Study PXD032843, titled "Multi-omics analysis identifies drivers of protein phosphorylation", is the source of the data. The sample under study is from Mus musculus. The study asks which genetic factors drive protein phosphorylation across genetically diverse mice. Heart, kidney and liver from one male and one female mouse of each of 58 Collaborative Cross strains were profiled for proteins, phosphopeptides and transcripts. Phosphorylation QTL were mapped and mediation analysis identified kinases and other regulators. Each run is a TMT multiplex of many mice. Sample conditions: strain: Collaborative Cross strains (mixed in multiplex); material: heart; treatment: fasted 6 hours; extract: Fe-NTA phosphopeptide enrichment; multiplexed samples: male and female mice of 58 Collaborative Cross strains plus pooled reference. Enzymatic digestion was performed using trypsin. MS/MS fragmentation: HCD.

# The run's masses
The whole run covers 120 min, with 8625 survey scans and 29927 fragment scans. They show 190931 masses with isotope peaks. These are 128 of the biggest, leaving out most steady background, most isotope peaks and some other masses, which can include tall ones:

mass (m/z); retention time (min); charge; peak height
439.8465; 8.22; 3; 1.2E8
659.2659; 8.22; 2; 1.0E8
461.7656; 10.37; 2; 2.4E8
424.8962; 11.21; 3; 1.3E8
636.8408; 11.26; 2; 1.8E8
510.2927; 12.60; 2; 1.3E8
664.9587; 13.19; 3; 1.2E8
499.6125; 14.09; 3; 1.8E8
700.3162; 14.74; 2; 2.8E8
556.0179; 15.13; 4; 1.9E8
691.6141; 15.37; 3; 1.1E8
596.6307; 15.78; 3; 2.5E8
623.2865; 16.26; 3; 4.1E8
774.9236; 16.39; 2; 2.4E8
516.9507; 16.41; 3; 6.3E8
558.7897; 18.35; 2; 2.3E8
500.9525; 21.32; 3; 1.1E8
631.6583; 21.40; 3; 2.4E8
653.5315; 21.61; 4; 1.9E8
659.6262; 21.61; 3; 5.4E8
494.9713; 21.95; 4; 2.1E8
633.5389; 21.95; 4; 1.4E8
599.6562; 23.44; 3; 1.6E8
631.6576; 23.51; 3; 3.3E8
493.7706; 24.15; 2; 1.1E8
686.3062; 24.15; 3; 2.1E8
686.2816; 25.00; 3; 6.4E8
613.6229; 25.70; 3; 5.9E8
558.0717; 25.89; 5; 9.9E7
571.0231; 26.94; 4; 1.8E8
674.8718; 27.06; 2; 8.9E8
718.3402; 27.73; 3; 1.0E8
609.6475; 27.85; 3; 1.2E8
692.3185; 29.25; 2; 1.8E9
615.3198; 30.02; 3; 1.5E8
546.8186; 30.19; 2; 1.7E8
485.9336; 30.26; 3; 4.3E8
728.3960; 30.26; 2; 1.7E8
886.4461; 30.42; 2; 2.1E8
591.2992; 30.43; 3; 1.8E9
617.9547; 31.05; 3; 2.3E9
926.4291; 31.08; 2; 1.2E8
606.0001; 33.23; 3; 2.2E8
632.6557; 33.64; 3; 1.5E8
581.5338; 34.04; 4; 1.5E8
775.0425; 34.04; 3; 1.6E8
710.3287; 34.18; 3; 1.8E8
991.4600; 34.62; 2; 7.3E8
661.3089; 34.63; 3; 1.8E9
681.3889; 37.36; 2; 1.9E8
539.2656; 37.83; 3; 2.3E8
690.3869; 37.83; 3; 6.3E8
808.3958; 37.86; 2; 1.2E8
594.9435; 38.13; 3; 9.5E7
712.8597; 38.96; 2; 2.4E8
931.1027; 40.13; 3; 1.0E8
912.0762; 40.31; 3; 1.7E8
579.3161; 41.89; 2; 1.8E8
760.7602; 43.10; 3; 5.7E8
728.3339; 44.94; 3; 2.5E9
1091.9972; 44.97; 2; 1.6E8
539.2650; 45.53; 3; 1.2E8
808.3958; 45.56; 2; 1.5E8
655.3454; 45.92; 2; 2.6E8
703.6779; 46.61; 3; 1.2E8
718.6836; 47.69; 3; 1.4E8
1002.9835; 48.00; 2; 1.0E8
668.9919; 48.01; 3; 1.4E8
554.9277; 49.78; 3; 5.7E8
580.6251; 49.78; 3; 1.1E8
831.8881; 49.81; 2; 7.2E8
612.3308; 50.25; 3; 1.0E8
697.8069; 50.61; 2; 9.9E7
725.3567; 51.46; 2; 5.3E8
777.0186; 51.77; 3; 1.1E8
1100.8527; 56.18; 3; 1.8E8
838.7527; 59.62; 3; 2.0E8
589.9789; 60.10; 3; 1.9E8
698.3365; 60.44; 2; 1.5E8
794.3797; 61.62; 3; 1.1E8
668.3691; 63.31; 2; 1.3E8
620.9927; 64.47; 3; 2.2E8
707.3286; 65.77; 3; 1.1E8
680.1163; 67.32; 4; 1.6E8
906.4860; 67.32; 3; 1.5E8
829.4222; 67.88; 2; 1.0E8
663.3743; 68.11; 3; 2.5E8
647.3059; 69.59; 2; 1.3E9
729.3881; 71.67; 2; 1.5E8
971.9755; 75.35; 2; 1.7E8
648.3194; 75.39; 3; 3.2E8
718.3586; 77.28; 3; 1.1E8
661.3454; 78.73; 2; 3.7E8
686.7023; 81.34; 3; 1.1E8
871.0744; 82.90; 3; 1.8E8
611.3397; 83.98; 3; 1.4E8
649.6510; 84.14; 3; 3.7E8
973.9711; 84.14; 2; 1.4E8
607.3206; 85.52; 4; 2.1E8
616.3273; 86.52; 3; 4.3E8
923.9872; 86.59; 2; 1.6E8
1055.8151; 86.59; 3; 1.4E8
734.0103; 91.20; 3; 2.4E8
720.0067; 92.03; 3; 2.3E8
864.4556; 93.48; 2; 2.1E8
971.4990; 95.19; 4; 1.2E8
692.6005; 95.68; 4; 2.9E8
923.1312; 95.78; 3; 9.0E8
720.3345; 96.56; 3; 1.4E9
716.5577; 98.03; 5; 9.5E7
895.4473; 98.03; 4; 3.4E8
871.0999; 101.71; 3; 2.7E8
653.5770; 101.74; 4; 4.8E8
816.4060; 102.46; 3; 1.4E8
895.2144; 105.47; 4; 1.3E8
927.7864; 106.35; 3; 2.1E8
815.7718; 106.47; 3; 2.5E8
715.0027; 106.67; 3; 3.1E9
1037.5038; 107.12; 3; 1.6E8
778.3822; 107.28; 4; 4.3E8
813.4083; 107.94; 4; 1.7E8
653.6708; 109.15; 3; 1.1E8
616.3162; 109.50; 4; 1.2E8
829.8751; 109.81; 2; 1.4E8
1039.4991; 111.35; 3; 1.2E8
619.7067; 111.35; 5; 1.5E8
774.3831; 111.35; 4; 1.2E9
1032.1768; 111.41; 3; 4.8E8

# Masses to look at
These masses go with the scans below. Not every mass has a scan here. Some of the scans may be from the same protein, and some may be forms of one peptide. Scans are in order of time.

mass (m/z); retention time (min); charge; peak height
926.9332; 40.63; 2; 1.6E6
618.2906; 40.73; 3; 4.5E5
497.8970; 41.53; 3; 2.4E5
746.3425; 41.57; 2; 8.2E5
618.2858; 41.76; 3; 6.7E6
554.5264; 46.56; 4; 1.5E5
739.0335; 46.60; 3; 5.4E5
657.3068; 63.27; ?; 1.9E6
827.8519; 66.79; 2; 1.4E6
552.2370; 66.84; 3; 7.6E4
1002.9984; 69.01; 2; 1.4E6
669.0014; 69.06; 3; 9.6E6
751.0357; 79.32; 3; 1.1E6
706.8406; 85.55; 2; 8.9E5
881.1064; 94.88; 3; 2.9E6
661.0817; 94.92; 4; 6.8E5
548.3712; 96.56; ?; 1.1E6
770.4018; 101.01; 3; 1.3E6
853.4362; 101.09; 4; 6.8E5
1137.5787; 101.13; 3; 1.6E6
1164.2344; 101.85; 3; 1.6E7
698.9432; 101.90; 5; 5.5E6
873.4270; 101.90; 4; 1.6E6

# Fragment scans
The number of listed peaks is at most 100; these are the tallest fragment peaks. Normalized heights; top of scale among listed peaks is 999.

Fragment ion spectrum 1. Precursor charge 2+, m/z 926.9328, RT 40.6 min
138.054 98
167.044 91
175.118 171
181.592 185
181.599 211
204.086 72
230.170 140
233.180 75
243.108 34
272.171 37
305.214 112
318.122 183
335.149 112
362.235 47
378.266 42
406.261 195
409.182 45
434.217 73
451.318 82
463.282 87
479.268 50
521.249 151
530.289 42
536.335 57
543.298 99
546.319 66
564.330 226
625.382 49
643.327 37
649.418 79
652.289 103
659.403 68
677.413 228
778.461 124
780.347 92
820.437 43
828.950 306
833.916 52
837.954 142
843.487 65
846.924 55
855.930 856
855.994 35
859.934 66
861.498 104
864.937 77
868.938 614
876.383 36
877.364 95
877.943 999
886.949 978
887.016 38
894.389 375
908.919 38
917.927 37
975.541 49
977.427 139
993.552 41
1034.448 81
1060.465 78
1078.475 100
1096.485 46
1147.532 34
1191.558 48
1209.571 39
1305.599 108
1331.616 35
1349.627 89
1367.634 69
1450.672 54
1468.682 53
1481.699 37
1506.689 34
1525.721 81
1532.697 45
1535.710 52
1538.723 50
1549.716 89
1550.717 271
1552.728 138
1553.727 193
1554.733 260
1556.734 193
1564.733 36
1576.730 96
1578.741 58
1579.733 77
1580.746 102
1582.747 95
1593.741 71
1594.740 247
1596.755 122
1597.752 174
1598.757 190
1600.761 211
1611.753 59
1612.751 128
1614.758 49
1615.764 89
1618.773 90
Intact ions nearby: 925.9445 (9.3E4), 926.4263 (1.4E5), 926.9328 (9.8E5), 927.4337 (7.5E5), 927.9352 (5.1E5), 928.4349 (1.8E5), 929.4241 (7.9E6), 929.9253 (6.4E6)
Match: (+304.21)-TGTLTT(+79.97)NQMSVC(+57.02)R (0.99)
From: Sarcoplasmic/endoplasmic reticulum calcium ATPase 2 (Atp2a2, O55143) (or a close relative)
Ion assignments: y1 175.118 | y2 335.149 | y3 434.217 | y4 521.249 | y5 652.289 | y6 780.347 | y7 894.389 | b1 406.261 | b2 463.282 | b3 564.330 | b4 677.413 | b5 778.461 | y2-NH3 318.122 | y7-H2O 876.383 | y7-NH3 877.364 | y8-H3PO4 977.427 | y9-H3PO4 1078.475 | y10-H3PO4 1191.558 | y12-H3PO4 1349.627 | b3-H2O 546.319 | b4-H2O 659.403 | b6-H3PO4 861.498 | b7-H3PO4 975.541 | a1 378.266 | a3 536.335 | a4 649.418 | precursor-H3PO4++ 877.943 | precursor-H2O++ 917.927 | intact tag 305.214

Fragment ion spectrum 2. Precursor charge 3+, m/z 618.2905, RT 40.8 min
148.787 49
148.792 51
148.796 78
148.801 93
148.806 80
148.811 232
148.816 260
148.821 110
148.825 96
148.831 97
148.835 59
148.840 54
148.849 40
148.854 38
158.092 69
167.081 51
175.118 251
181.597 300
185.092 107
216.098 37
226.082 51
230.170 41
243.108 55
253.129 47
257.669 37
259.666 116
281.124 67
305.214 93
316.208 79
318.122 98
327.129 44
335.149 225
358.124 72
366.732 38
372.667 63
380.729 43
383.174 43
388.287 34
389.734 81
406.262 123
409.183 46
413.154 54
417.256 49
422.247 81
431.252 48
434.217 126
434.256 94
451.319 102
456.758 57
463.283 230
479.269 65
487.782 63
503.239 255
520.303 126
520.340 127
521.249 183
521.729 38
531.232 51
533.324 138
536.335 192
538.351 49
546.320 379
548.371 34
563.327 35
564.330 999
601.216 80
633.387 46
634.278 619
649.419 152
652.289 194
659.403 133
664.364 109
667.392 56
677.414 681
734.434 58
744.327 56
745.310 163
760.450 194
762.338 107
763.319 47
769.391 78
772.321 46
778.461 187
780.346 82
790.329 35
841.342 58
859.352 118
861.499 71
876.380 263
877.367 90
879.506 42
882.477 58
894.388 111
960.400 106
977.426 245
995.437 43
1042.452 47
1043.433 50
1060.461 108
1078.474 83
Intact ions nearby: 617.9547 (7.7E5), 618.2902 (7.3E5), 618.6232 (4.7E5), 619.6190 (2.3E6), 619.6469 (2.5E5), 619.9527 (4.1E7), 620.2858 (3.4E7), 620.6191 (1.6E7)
Same neutral mass as scan 1, in a different charge state and at about the same time. The peaks in common include scan 1's b5, y1, y2, y3, y4, y5, y6 and y7.
Match: (+304.21)-TGTLTT(+79.97)NQMSVC(+57.02)R (0.90); (+304.21)-TGTLT(+79.97)TNQMSVC(+57.02)R (0.05)
Too few site-determining ions to place the modification firmly.
From: Sarcoplasmic/endoplasmic reticulum calcium ATPase 2 (Atp2a2, O55143) (or a close relative)
Ion assignments (first sequence): y1 175.118 | y2 335.149 | y3 434.217 | y4 521.249 | y5 652.289 | y6 780.346 | y7 894.388 | b1 406.262 | b2 463.283 | b3 564.330 | b4 677.414 | b5 778.461 | y1-NH3 158.092 | y2-NH3 318.122 | y4-H2O 503.239 | y5-H2O 634.278 | y6-H2O 762.338 | y6-NH3 763.319 | y7-H2O 876.380 | y7-NH3 877.367 | y8-H3PO4 977.426 | y9-H3PO4 1078.474 | b3-H2O 546.320 | b4-H2O 659.403 | b5-H2O 760.450 | b6-H3PO4 861.499 | a3 536.335 | a4 649.419 | internal NQ 243.108 | intact tag 305.214

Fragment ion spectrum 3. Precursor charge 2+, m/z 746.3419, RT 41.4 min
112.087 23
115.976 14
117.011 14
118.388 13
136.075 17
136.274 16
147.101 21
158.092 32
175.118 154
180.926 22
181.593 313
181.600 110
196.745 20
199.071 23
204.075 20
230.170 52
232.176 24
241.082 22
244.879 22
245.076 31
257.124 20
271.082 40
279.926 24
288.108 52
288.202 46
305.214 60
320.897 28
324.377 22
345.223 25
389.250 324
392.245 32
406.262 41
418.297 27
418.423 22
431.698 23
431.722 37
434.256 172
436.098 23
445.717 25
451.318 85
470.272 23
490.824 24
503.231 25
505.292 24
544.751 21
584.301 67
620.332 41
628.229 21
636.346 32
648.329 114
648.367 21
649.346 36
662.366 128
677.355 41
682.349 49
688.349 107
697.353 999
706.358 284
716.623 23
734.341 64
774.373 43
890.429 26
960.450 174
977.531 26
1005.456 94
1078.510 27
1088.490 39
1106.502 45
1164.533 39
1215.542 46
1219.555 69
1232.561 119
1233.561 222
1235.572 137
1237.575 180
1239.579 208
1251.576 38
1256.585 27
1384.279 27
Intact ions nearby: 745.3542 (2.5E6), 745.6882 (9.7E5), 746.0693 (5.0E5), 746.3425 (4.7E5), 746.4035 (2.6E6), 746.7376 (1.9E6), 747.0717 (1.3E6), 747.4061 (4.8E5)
Match: (+304.21)-EWGS(+79.97)GSDTLR (0.95)
From: Sarcoplasmic/endoplasmic reticulum calcium ATPase 2 (Atp2a2, O55143)
Ion assignments: y1 175.118 | y2 288.202 | y3 389.250 | y6 648.329 | b1 434.256 | b2 620.332 | b3 677.355 | y1-NH3 158.092 | y8-H3PO4 774.373 | y9-H3PO4 960.450 | b6-H3PO4 890.429 | b7-H3PO4 1005.456 | b8-H3PO4 1106.502 | a1 406.262 | precursor-H3PO4++ 697.353 | Imm-R-NH3 112.087 | intact tag 305.214

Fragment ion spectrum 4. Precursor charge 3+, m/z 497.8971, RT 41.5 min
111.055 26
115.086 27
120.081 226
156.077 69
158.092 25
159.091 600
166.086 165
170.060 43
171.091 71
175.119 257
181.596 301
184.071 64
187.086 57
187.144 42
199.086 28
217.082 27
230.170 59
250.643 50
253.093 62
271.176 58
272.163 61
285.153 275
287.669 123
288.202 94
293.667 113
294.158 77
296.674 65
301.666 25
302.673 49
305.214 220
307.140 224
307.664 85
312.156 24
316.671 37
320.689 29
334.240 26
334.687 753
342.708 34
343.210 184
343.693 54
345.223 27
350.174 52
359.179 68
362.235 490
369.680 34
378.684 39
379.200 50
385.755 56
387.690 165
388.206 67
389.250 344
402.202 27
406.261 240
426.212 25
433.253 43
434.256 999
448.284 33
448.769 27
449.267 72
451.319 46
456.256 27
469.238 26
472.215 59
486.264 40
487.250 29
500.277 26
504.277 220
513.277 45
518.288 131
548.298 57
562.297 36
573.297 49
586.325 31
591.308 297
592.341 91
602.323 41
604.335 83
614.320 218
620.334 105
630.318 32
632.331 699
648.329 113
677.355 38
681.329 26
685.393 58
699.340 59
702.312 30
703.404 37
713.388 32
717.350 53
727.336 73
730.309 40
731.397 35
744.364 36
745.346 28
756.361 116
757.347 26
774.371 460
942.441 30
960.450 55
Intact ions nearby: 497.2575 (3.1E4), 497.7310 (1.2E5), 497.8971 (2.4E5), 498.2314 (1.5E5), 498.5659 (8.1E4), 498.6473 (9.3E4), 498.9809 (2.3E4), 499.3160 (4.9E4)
Same neutral mass as scan 3, at another charge and at about the same time. Shared peaks include scan 3's b1, b2, b3, y1, y2, y3 and y6.
Match: (+304.21)-EWGS(+79.97)GSDTLR (0.99)
From: Sarcoplasmic/endoplasmic reticulum calcium ATPase 2 (Atp2a2, O55143)
Ion assignments: y1 175.119 | y2 288.202 | y3 389.250 | y4 504.277 | y5 591.308 | y6 648.329 | b1 434.256 | b2 620.334 | b3 677.355 | y1-NH3 158.092 | y2-NH3 271.176 | y4-H2O 486.264 | y4-NH3 487.250 | y5-H2O 573.297 | y6-H2O 630.318 | y7-H3PO4 717.350 | y7-H3PO4++ 359.179 | y8-H3PO4 774.371 | y8-H3PO4++ 387.690 | y9-H3PO4 960.450 | b2-H2O 602.323 | a1 406.261 | a2 592.341 | Imm-W 159.091 | intact tag 305.214

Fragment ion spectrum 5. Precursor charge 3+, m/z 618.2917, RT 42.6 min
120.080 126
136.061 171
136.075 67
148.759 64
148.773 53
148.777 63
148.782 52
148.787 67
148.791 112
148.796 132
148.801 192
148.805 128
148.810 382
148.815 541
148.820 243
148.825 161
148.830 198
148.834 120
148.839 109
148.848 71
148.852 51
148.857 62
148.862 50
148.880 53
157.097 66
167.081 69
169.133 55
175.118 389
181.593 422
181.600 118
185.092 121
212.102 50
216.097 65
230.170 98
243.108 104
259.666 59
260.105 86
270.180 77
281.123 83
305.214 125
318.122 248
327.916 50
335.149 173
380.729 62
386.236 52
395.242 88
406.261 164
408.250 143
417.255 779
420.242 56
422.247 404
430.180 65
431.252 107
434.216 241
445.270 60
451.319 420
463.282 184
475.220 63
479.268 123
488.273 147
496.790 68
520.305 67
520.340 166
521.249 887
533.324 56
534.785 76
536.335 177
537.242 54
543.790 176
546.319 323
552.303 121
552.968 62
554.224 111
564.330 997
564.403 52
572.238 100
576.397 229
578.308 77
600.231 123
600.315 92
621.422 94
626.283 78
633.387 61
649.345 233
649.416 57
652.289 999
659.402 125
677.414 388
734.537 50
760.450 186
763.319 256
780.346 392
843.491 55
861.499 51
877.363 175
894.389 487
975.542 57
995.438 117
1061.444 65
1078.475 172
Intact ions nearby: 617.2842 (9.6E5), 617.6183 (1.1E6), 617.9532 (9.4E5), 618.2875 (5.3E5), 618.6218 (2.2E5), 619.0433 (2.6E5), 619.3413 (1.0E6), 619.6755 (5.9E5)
The same neutral mass as scan 1, at another charge, but 2 min later. A modification may sit on another residue here, which would move the fragments between the two sites. Recurring here: scan 1's b4, y1, y2, y3, y4, y5, y6 and y7.
Match: (+304.21)-TGTLT(+79.97)TNQMSVC(+57.02)R (0.95)
From: Sarcoplasmic/endoplasmic reticulum calcium ATPase 2 (Atp2a2, O55143) (or a close relative)
Ion assignments: y1 175.118 | y2 335.149 | y3 434.216 | y4 521.249 | y5 652.289 | y6 780.346 | y7 894.389 | y8 995.438 | b1 406.261 | b2 463.282 | b3 564.330 | b4 677.414 | y2-NH3 318.122 | y6-NH3 763.319 | y7-NH3 877.363 | y9-H3PO4 1078.475 | b2-H2O 445.270 | b3-H2O 546.319 | b4-H2O 659.402 | b5-H3PO4 760.450 | b6-H3PO4 861.499 | b7-H3PO4 975.542 | a3 536.335 | a4 649.416 | internal TN 216.097 | internal NQ 243.108 | internal QM 260.105 | intact tag 305.214

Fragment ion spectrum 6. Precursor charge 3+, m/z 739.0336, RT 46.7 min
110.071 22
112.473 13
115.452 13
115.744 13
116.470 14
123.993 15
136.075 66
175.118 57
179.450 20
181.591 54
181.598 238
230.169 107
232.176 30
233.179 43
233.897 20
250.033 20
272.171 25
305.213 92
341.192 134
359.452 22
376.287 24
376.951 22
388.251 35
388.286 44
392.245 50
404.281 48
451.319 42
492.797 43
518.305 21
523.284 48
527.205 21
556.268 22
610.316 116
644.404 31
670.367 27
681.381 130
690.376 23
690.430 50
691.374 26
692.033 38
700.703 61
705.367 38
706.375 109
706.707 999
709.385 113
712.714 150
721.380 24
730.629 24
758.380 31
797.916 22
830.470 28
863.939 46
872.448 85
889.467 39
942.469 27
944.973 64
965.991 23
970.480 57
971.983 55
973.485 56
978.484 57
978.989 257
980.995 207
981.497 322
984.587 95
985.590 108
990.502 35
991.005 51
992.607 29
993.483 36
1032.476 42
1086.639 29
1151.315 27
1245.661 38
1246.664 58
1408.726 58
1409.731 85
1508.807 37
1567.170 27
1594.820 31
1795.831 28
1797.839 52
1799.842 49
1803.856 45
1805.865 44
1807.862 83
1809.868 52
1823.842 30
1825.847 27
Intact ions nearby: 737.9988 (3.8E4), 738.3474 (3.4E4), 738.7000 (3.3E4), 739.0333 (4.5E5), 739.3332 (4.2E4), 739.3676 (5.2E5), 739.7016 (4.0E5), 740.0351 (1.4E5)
Match: (+304.21)-SMSVYC(+57.02)TPNK(+304.21)PS(+79.97)R (0.99)
From: Sarcoplasmic/endoplasmic reticulum calcium ATPase 2 (Atp2a2, O55143)
Ion assignments: y1 175.118 | y12 1823.842 | b1 392.245 | b2 523.284 | b3 610.316 | b4 709.385 | b5 872.448 | b6 1032.476 | y3-H3PO4 341.192 | y6-H3PO4 984.587 | y6-H3PO4++ 492.797 | y8-H3PO4 1245.661 | y9-H3PO4 1408.726 | y11-H3PO4 1594.820 | y11-H3PO4++ 797.916 | b4-H2O 691.374 | precursor-H3PO4+++ 706.375 | internal PNK(+304.21) 644.404 | Imm-Y 136.075 | intact tag 305.213 | y6-H3PO4 iso1 985.590 | y9-H3PO4 iso1 1409.731

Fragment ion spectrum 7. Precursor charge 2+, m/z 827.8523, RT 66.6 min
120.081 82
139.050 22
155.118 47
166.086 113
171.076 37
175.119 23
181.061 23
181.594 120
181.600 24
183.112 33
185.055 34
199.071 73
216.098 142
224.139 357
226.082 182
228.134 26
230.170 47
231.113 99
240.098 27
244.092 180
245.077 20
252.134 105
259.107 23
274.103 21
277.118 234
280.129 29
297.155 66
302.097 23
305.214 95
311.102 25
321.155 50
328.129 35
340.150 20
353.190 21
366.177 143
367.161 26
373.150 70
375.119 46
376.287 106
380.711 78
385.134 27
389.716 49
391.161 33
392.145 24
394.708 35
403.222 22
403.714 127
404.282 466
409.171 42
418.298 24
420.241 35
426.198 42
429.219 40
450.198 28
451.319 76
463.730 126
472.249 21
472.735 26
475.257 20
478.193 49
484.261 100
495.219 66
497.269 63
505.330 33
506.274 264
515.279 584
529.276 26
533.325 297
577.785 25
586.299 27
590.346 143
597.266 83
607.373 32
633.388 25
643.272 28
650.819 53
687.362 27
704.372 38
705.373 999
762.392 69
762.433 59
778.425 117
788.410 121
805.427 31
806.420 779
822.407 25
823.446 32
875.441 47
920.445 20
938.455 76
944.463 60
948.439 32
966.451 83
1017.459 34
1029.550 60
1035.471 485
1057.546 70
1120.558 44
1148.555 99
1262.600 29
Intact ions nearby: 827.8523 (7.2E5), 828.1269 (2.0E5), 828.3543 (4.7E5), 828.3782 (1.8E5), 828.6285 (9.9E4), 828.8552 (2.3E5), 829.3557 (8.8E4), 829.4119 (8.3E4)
Match: (+304.21)-VEGDTC(+57.02)S(+79.97)LNEF (0.99)
From: Sarcoplasmic/endoplasmic reticulum calcium ATPase 2 (Atp2a2, O55143)
Ion assignments: y1 166.086 | y3 409.171 | b1 404.282 | b2 533.325 | b3 590.346 | b4 705.373 | b5 806.420 | b6 966.451 | y2-H2O 277.118 | y3-H2O 391.161 | y3-NH3 392.145 | b4-H2O 687.362 | b5-H2O 788.410 | b6-H2O 948.439 | b7-H3PO4 1035.471 | b8-H3PO4 1148.555 | b9-H3PO4 1262.600 | a1 376.287 | a2 505.330 | a5 778.425 | a6 938.455 | internal NE-CO 216.098 | internal NE-H2O 226.082 | internal LN 228.134 | internal NE 244.092 | internal GDT 274.103 | internal EGD 302.097 | Imm-F 120.081 | intact tag 305.214

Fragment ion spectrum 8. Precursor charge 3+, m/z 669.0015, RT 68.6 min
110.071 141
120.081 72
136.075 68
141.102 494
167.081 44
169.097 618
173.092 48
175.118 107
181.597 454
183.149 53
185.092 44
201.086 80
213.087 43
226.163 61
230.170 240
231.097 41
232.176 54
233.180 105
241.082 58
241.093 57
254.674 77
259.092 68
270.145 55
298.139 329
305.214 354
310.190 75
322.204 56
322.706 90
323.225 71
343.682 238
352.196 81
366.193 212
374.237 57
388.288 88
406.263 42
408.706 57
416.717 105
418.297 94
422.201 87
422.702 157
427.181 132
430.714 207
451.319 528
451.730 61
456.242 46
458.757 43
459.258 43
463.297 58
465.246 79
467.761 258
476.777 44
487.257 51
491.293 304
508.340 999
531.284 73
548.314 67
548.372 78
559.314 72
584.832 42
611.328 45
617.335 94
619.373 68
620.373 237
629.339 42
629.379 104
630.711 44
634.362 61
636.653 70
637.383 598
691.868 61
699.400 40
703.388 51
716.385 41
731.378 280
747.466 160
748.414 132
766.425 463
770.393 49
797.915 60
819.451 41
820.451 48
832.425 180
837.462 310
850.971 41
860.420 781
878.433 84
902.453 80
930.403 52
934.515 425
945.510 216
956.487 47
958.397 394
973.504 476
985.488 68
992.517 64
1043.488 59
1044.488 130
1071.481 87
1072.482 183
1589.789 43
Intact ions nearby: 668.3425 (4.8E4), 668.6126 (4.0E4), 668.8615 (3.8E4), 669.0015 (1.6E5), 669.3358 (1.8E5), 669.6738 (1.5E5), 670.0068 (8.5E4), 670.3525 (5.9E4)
Match: (+304.21)-WGS(+79.97)NELPAEEGK(+304.21) (0.99)
From: Sarcoplasmic/endoplasmic reticulum calcium ATPase 2 (Atp2a2, O55143)
Ion assignments: y1 451.319 | y1++ 226.163 | y2 508.340 | y2++ 254.674 | y3 637.383 | y4 766.425 | y5 837.462 | y6 934.515 | y6++ 467.761 | b1 491.293 | b2 548.314 | b5 958.397 | b6 1071.481 | y3-H2O 619.373 | y3-H2O++ 310.190 | y4-H2O 748.414 | y5-H2O 819.451 | y6-H2O++ 458.757 | b3-H3PO4 617.335 | b4-H3PO4 731.378 | b5-H3PO4 860.420 | b6-H3PO4 973.504 | a1 463.297 | a5 930.403 | a6 1043.488 | internal PA-CO 141.102 | internal PA 169.097 | internal AE-CO 173.092 | internal AE 201.086 | internal EE-CO 231.097 | internal EE-H2O 241.082 | internal EE 259.092 | internal PAE 298.139 | internal PAEE 427.181 | intact tag 305.214 | y6-H2O++ iso1 459.258

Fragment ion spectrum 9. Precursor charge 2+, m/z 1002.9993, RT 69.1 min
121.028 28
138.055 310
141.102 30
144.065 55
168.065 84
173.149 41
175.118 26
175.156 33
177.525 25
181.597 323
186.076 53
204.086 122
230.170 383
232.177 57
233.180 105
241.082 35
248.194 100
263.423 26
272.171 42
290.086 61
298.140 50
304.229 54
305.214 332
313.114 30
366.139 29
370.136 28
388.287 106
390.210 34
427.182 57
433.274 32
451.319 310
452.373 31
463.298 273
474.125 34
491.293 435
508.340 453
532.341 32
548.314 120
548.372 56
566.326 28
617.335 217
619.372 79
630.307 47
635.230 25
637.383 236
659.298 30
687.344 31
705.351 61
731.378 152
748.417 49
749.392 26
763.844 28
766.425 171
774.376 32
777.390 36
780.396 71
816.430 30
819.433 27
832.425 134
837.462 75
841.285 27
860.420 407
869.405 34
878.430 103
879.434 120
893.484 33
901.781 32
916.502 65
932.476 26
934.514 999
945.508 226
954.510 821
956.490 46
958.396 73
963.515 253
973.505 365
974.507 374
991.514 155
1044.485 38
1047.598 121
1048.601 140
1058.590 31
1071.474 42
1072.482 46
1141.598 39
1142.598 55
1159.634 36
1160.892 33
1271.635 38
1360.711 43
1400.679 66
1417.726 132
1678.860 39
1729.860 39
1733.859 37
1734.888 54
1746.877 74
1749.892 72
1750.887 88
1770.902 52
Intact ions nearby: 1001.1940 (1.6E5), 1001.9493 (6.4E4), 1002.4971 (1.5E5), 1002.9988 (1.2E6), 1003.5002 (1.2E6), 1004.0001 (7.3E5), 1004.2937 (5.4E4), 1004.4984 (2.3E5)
Same neutral mass as scan 8, at another charge and at about the same time. Recurring here: scan 8's b5, b6, y1, y2, y3, y4, y5 and y6.
Match: (+304.21)-WGS(+79.97)NELPAEEGK(+304.21) (0.99)
From: Sarcoplasmic/endoplasmic reticulum calcium ATPase 2 (Atp2a2, O55143)
Ion assignments: y1 451.319 | y2 508.340 | y3 637.383 | y4 766.425 | y5 837.462 | y6 934.514 | y7 1047.598 | b1 491.293 | b2 548.314 | b5 958.396 | b6 1071.474 | y3-H2O 619.372 | y4-H2O 748.417 | y4-NH3 749.392 | y6-H2O 916.502 | b3-H3PO4 617.335 | b4-H3PO4 731.378 | b5-H3PO4 860.420 | b6-H3PO4 973.505 | b8-H3PO4 1141.598 | a1 463.298 | internal PAE 298.140 | internal PAEE 427.182 | intact tag 305.214 | b6-H3PO4 iso1 974.507 | y7 iso1 1048.601 | b6 iso1 1072.482

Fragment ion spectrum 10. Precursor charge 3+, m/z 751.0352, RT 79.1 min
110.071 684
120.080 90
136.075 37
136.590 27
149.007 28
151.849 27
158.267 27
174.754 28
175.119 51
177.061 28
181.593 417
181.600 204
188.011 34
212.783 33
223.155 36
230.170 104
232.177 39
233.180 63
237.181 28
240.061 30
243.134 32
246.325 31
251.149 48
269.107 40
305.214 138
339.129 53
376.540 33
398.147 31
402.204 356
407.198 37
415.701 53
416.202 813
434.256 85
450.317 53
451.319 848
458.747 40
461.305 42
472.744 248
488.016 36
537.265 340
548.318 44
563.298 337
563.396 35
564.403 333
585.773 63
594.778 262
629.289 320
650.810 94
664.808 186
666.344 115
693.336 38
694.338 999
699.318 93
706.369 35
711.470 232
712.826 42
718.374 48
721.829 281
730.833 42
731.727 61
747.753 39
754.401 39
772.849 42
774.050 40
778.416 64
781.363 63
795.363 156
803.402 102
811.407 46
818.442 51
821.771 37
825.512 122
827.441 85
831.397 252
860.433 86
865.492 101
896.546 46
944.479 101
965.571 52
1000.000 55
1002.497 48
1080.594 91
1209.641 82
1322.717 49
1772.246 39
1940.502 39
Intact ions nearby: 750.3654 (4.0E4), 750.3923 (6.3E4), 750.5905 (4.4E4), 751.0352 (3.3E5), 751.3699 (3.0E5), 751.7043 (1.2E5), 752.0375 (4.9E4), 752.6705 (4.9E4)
Match: (+304.21)-EEMHLEDS(+79.97)ANFIK(+304.21) (0.99)
From: Sarcoplasmic/endoplasmic reticulum calcium ATPase 2 (Atp2a2, O55143)
Ion assignments: y1 451.319 | y2 564.403 | y3 711.470 | y4 825.512 | y5 896.546 | b1 434.256 | b2 563.298 | b3 694.338 | b4 831.397 | b4++ 416.202 | b5 944.479 | b5++ 472.744 | b6++ 537.265 | b7++ 594.778 | y6-H3PO4 965.571 | y7-H3PO4 1080.594 | y8-H3PO4 1209.641 | y9-H3PO4 1322.717 | y12-H3PO4++ 860.433 | b4-H2O++ 407.198 | b7-H2O++ 585.773 | b8-H3PO4++ 629.289 | b9-H3PO4++ 664.808 | b10-H3PO4++ 721.829 | b11-H3PO4++ 795.363 | a3 666.344 | a4 803.402 | precursor-H3PO4+++ 718.374 | internal HL-CO 223.155 | internal LE 243.134 | internal HL 251.149 | internal MH 269.107 | internal EMH 398.147 | Imm-H 110.071 | Imm-F 120.080 | intact tag 305.214

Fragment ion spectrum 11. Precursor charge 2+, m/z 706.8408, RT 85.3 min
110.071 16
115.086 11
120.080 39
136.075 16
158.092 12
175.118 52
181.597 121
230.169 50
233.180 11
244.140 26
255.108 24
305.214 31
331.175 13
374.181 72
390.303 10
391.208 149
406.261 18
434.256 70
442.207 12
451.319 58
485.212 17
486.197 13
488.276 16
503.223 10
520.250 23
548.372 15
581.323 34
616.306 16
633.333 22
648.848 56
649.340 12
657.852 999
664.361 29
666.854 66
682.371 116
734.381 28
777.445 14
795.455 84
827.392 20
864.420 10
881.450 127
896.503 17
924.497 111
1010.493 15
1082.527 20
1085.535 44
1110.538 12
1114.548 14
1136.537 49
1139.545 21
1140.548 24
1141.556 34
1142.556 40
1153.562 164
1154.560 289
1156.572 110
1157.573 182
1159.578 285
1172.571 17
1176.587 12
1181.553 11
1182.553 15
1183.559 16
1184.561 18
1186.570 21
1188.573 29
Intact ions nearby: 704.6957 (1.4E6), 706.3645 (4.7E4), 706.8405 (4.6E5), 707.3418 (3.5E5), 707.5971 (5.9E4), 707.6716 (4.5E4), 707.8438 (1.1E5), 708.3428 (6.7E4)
Match: (+304.21)-EFTLEFS(+79.97)R (0.99)
From: Sarcoplasmic/endoplasmic reticulum calcium ATPase 2 (Atp2a2, O55143) (or a close relative)
Ion assignments: y1 175.118 | b1 434.256 | b2 581.323 | b3 682.371 | b4 795.455 | b5 924.497 | y1-NH3 158.092 | y2-H3PO4 244.140 | y3-H3PO4 391.208 | y4-H3PO4 520.250 | y5-H3PO4 633.333 | y6-H3PO4 734.381 | y7-H3PO4 881.450 | b3-H2O 664.361 | b4-H2O 777.445 | a1 406.261 | a5 896.503 | precursor-H3PO4++ 657.852 | Imm-F 120.080 | intact tag 305.214

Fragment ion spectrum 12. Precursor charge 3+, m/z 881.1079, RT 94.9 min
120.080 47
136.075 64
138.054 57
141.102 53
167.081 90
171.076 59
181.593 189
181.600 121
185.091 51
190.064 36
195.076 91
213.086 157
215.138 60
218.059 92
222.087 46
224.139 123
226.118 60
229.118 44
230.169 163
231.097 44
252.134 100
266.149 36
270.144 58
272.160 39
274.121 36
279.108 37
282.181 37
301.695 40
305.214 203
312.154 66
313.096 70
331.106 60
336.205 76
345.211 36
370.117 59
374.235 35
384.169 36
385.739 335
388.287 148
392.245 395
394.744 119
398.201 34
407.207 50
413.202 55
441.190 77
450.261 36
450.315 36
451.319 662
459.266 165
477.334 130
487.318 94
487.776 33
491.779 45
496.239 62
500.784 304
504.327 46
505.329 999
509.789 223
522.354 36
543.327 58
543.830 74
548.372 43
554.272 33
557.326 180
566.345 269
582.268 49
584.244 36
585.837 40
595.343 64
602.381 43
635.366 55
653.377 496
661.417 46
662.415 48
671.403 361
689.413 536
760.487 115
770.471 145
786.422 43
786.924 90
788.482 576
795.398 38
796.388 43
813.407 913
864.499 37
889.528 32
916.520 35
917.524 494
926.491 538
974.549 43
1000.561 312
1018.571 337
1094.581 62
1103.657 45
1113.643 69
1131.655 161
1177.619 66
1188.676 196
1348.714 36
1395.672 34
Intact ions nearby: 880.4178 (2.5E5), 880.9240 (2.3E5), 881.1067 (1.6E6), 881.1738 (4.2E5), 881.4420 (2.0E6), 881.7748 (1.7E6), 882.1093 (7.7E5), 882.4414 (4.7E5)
Match: (+304.21)-SLPSVETLGC(+57.02)TS(+79.97)VIC(+57.02)SDK(+304.21) (0.90); (+304.21)-SLPSVETLGC(+57.02)T(+79.97)SVIC(+57.02)SDK(+304.21) (0.10)
Too few site-determining ions to place the modification firmly.
From: Sarcoplasmic/endoplasmic reticulum calcium ATPase 2 (Atp2a2, O55143) (or a close relative)
Ion assignments (first sequence): y1 451.319 | y2 566.345 | y3 653.377 | y4 813.407 | y4++ 407.207 | y5 926.491 | b1 392.245 | b2 505.329 | b3 602.381 | b4 689.413 | b5 788.482 | b6 917.524 | b7 1018.571 | b8 1131.655 | b9 1188.676 | b10 1348.714 | y3-H2O 635.366 | y4-H2O 795.398 | y4-NH3 796.388 | y4-H2O++ 398.201 | y7-H3PO4 1094.581 | b2-H2O 487.318 | b4-H2O 671.403 | b5-H2O 770.471 | b7-H2O 1000.561 | b8-H2O 1113.643 | a2 477.334 | a4 661.417 | a5 760.487 | a6 889.528 | a8 1103.657 | internal PS-H2O 167.081 | internal PS 185.091 | internal GC(+57.02)-CO 190.064 | internal ET-H2O 213.086 | internal TL 215.138 | internal GC(+57.02) 218.059 | internal VE 229.118 | internal ET 231.097 | internal TLG 272.160 | internal IC(+57.02) 274.121 | internal PSVE 413.202 | intact tag 305.214

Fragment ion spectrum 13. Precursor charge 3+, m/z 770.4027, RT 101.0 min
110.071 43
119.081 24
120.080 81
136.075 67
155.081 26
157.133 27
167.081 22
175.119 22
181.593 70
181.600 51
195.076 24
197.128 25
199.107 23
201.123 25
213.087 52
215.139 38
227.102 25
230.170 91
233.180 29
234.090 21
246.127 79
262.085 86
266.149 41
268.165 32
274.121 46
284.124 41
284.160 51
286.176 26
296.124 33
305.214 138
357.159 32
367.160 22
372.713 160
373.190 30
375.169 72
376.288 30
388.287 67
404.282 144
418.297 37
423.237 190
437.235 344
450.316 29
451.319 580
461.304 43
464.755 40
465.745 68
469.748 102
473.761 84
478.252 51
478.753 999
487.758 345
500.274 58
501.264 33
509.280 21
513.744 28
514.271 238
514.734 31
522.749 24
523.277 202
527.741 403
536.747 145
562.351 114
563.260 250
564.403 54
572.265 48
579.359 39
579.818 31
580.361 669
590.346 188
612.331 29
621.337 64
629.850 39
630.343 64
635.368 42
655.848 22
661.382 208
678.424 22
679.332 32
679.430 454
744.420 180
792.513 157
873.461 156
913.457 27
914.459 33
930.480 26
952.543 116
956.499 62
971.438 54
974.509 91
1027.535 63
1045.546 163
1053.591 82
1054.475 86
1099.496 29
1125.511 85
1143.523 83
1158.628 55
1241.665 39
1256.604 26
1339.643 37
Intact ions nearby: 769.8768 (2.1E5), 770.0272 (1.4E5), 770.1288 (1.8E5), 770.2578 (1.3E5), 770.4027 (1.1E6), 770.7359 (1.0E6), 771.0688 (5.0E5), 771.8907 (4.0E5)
Match: (+304.21)-VGEAT(+79.97)ETALTC(+57.02)LVEK(+304.21) (0.99)
From: Sarcoplasmic/endoplasmic reticulum calcium ATPase 2 (Atp2a2, O55143) (or a close relative)
Ion assignments: y1 451.319 | y2 580.361 | y3 679.430 | y4 792.513 | y5 952.543 | y6 1053.591 | b1 404.282 | b2 461.304 | b3 590.346 | b4 661.382 | b6 971.438 | b8 1143.523 | b9 1256.604 | b5-H3PO4 744.420 | b6-H3PO4 873.461 | b7-H3PO4 974.509 | b7-H2O 1054.475 | b8-H3PO4 1045.546 | b8-H2O 1125.511 | b9-H3PO4 1158.628 | b10-H2O 1339.643 | a1 376.288 | a3 562.351 | internal TAL-H2O 268.165 | internal TAL 286.176 | internal LTC(+57.02)-H2O 357.159 | internal C(+57.02)LV 373.190 | internal LTC(+57.02) 375.169 | intact tag 305.214

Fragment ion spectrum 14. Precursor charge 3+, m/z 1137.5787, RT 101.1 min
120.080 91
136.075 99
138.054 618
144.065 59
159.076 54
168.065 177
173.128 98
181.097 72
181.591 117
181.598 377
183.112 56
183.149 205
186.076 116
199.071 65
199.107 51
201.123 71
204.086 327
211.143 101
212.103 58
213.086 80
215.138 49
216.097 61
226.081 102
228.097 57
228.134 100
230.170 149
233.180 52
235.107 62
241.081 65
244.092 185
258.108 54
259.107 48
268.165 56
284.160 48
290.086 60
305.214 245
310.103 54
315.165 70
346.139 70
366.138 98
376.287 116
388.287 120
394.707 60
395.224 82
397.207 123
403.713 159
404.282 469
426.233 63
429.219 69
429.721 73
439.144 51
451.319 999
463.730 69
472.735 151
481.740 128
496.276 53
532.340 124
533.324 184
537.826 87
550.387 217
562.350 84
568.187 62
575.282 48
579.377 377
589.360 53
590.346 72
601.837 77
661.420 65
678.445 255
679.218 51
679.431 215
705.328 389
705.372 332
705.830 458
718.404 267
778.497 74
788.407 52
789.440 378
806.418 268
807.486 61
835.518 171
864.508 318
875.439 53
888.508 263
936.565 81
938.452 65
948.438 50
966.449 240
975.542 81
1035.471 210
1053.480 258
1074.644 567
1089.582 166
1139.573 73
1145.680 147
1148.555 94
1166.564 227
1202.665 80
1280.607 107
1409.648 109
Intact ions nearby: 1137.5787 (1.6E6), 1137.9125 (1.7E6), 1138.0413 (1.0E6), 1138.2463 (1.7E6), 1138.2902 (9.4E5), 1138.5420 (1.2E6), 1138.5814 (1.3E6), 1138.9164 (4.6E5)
Against scan 7, the neutral mass is about 1756.02 Da heavier. The peaks in common include that scan's b1, b2, b3, b4, b5 and b6.
Match: (+304.21)-VEGDTC(+57.02)SLNEFSITGSTYAPIGEVQK(+304.21) (0.99)
From: Sarcoplasmic/endoplasmic reticulum calcium ATPase 2 (Atp2a2, O55143)
Ion assignments: y1 451.319 | y2 579.377 | y3 678.445 | y4 807.486 | y5 864.508 | y7 1074.644 | y7++ 537.826 | y8 1145.680 | b1 404.282 | b2 533.324 | b3 590.346 | b4 705.372 | b5 806.418 | b6 966.449 | b7 1053.480 | b8 1166.564 | b9 1280.607 | b10 1409.648 | y3-NH3 661.420 | b5-H2O 788.407 | b6-H2O 948.438 | b7-H2O 1035.471 | b8-H2O 1148.555 | a1 376.287 | a3 562.350 | a6 938.452 | internal PIG 268.165 | internal SLN 315.165 | internal PIGE 397.207 | internal PIGEV 496.276 | Imm-F 120.080 | Imm-Y 136.075 | intact tag 305.214

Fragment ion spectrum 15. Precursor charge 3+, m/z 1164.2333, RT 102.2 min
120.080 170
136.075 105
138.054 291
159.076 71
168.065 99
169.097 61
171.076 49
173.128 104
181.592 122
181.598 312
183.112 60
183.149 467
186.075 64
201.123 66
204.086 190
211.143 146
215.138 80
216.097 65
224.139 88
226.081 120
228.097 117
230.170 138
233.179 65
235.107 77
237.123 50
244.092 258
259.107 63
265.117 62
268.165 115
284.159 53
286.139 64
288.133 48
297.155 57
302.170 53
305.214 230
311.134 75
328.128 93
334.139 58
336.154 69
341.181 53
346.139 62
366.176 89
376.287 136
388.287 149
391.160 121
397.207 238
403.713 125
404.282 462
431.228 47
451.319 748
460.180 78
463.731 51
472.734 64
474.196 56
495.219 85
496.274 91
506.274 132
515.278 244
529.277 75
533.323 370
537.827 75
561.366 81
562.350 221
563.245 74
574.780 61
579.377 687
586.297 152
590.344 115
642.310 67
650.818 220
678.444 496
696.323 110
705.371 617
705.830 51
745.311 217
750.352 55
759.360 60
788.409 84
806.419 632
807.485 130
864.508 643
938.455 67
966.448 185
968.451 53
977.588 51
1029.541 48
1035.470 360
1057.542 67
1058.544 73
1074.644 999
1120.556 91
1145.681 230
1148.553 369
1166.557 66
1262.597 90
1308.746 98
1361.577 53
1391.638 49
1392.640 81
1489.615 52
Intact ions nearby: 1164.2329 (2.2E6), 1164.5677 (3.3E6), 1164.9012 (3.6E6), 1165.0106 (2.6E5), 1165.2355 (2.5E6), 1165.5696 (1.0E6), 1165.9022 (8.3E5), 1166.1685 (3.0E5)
Relative to scan 14, this peptide measures about 79.96 Da heavier. Recurring here: scan 14's y1, y2, y3, y4, y5, y7, y7++ and y8. Moved by the same mass: that scan's b10 to 1489.615.
Match: (+304.21)-VEGDTC(+57.02)S(+79.97)LNEFSITGSTYAPIGEVQK(+304.21) (0.99)
From: Sarcoplasmic/endoplasmic reticulum calcium ATPase 2 (Atp2a2, O55143)
Ion assignments: y1 451.319 | y2 579.377 | y3 678.444 | y4 807.485 | y5 864.508 | y6 977.588 | y7 1074.644 | y7++ 537.827 | y8 1145.681 | y9 1308.746 | b1 404.282 | b2 533.323 | b3 590.344 | b4 705.371 | b5 806.419 | b6 966.448 | b10 1489.615 | y2-H2O 561.366 | y17-NH3++ 1057.542 | b5-H2O 788.409 | b7-H3PO4 1035.470 | b8-H3PO4 1148.553 | b9-H3PO4 1262.597 | b10-H3PO4 1391.638 | a1 376.287 | a3 562.350 | a6 938.455 | internal TG 159.076 | internal AP 169.097 | internal SI-CO 173.128 | internal SI-H2O 183.112 | internal PI-CO 183.149 | internal SI 201.123 | internal PI 211.143 | internal IT 215.138 | internal NE-CO 216.097 | internal NE-H2O 226.081 | internal FS 235.107 | internal TY-CO 237.123 | internal NE 244.092 | internal TY 265.117 | internal PIG 268.165 | internal SIT-H2O 284.159 | internal GEV 286.139 | internal SIT 302.170 | internal TYA 336.154 | internal NEF 391.160 | internal PIGE 397.207 | internal PIGEV 496.274 | Imm-F 120.080 | Imm-Y 136.075 | intact tag 305.214 | b10-H3PO4 iso1 1392.640

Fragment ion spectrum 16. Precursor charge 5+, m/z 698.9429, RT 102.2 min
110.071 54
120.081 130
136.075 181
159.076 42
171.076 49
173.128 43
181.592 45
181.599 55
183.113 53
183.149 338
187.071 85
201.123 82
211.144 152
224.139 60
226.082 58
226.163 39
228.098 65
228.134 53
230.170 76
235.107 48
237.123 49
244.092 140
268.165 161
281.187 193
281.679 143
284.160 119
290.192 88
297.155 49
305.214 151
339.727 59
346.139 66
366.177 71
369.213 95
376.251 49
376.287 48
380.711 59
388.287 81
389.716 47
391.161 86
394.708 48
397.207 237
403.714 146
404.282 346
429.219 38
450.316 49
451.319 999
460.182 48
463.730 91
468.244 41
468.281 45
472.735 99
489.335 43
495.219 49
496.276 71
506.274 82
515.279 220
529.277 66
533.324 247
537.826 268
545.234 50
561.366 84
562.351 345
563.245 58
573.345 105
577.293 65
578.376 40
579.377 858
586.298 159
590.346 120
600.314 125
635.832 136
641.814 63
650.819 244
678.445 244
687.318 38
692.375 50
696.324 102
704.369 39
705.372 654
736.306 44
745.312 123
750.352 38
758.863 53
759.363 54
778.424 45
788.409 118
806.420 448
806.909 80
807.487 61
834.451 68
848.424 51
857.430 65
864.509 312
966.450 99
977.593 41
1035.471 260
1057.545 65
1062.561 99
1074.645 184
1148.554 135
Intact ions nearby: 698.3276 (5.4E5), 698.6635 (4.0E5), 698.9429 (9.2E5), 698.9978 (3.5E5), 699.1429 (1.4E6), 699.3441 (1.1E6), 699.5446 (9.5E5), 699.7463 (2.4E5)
The same neutral mass as scan 15, in a different charge state and at about the same time. The peaks in common include scan 15's y1, y2, y3, y4, y5, y6, y7 and y7++.
Match: (+304.21)-VEGDTC(+57.02)S(+79.97)LNEFSITGSTYAPIGEVQK(+304.21) (0.98)
From: Sarcoplasmic/endoplasmic reticulum calcium ATPase 2 (Atp2a2, O55143)
Ion assignments: y1 451.319 | y1++ 226.163 | y2 579.377 | y2++ 290.192 | y3 678.445 | y3++ 339.727 | y4 807.487 | y5 864.509 | y6 977.593 | y7 1074.645 | y7++ 537.826 | y8++ 573.345 | b1 404.282 | b2 533.324 | b3 590.346 | b4 705.372 | b5 806.420 | b6 966.450 | y2-H2O 561.366 | y2-NH3++ 281.679 | y17-NH3++ 1057.545 | b5-H2O 788.409 | b7-H3PO4 1035.471 | b8-H3PO4 1148.554 | a1 376.287 | a3 562.351 | a5 778.424 | internal TG 159.076 | internal SI-CO 173.128 | internal SI-H2O 183.113 | internal PI-CO 183.149 | internal EG 187.071 | internal SI 201.123 | internal PI 211.144 | internal NE-H2O 226.082 | internal LN 228.134 | internal FS 235.107 | internal NE 244.092 | internal PIG 268.165 | internal NEF 391.161 | internal PIGE 397.207 | internal PIGEV 496.276 | Imm-F 120.081 | Imm-Y 136.075 | intact tag 305.214

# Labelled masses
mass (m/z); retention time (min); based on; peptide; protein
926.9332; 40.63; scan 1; (+304.21)-TGTLTT(+79.97)NQMSVC(+57.02)R; Atp2a2 (or a close relative)
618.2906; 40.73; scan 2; (+304.21)-TGTLTT(+79.97)NQMSVC(+57.02)R (site uncertain); Atp2a2 (or a close relative)
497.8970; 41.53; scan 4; (+304.21)-EWGS(+79.97)GSDTLR; Atp2a2
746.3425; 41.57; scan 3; (+304.21)-EWGS(+79.97)GSDTLR; Atp2a2
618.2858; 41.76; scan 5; (+304.21)-TGTLT(+79.97)TNQMSVC(+57.02)R; Atp2a2 (or a close relative)
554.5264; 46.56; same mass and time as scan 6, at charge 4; (+304.21)-SMSVYC(+57.02)TPNK(+304.21)PS(+79.97)R; Atp2a2
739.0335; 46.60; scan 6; (+304.21)-SMSVYC(+57.02)TPNK(+304.21)PS(+79.97)R; Atp2a2
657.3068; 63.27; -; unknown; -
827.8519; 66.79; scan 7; (+304.21)-VEGDTC(+57.02)S(+79.97)LNEF; Atp2a2
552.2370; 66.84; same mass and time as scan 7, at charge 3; (+304.21)-VEGDTC(+57.02)S(+79.97)LNEF; Atp2a2
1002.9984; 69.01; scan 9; (+304.21)-WGS(+79.97)NELPAEEGK(+304.21); Atp2a2
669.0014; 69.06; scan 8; (+304.21)-WGS(+79.97)NELPAEEGK(+304.21); Atp2a2
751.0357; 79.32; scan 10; (+304.21)-EEMHLEDS(+79.97)ANFIK(+304.21); Atp2a2
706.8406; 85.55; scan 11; (+304.21)-EFTLEFS(+79.97)R; Atp2a2 (or a close relative)
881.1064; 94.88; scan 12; (+304.21)-SLPSVETLGC(+57.02)TS(+79.97)VIC(+57.02)SDK(+304.21) (site uncertain); Atp2a2 (or a close relative)
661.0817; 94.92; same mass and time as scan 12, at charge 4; (+304.21)-SLPSVETLGC(+57.02)TS(+79.97)VIC(+57.02)SDK(+304.21) (site uncertain); Atp2a2 (or a close relative)
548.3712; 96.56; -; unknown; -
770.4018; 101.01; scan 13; (+304.21)-VGEAT(+79.97)ETALTC(+57.02)LVEK(+304.21); Atp2a2 (or a close relative)
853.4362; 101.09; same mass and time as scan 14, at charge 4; (+304.21)-VEGDTC(+57.02)SLNEFSITGSTYAPIGEVQK(+304.21); Atp2a2
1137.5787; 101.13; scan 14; (+304.21)-VEGDTC(+57.02)SLNEFSITGSTYAPIGEVQK(+304.21); Atp2a2
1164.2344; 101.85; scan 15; (+304.21)-VEGDTC(+57.02)S(+79.97)LNEFSITGSTYAPIGEVQK(+304.21); Atp2a2
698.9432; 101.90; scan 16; (+304.21)-VEGDTC(+57.02)S(+79.97)LNEFSITGSTYAPIGEVQK(+304.21); Atp2a2
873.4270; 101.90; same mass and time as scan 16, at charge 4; (+304.21)-VEGDTC(+57.02)S(+79.97)LNEFSITGSTYAPIGEVQK(+304.21); Atp2a2

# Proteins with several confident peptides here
- Scans 1, 2, 3, 4, 5, 6, 7, 8, 9, 10, 11, 12, 13, 14, 15 and 16: 10 peptides of Sarcoplasmic/endoplasmic reticulum calcium ATPase 2 (Atp2a2, O55143). These scans cover residues 36-47, 335-365, 372-397, 437-451, 482-489, 493-505, 550-559 and 573-585 of its 1044 residues. 4 of the peptides could also come from a close relative.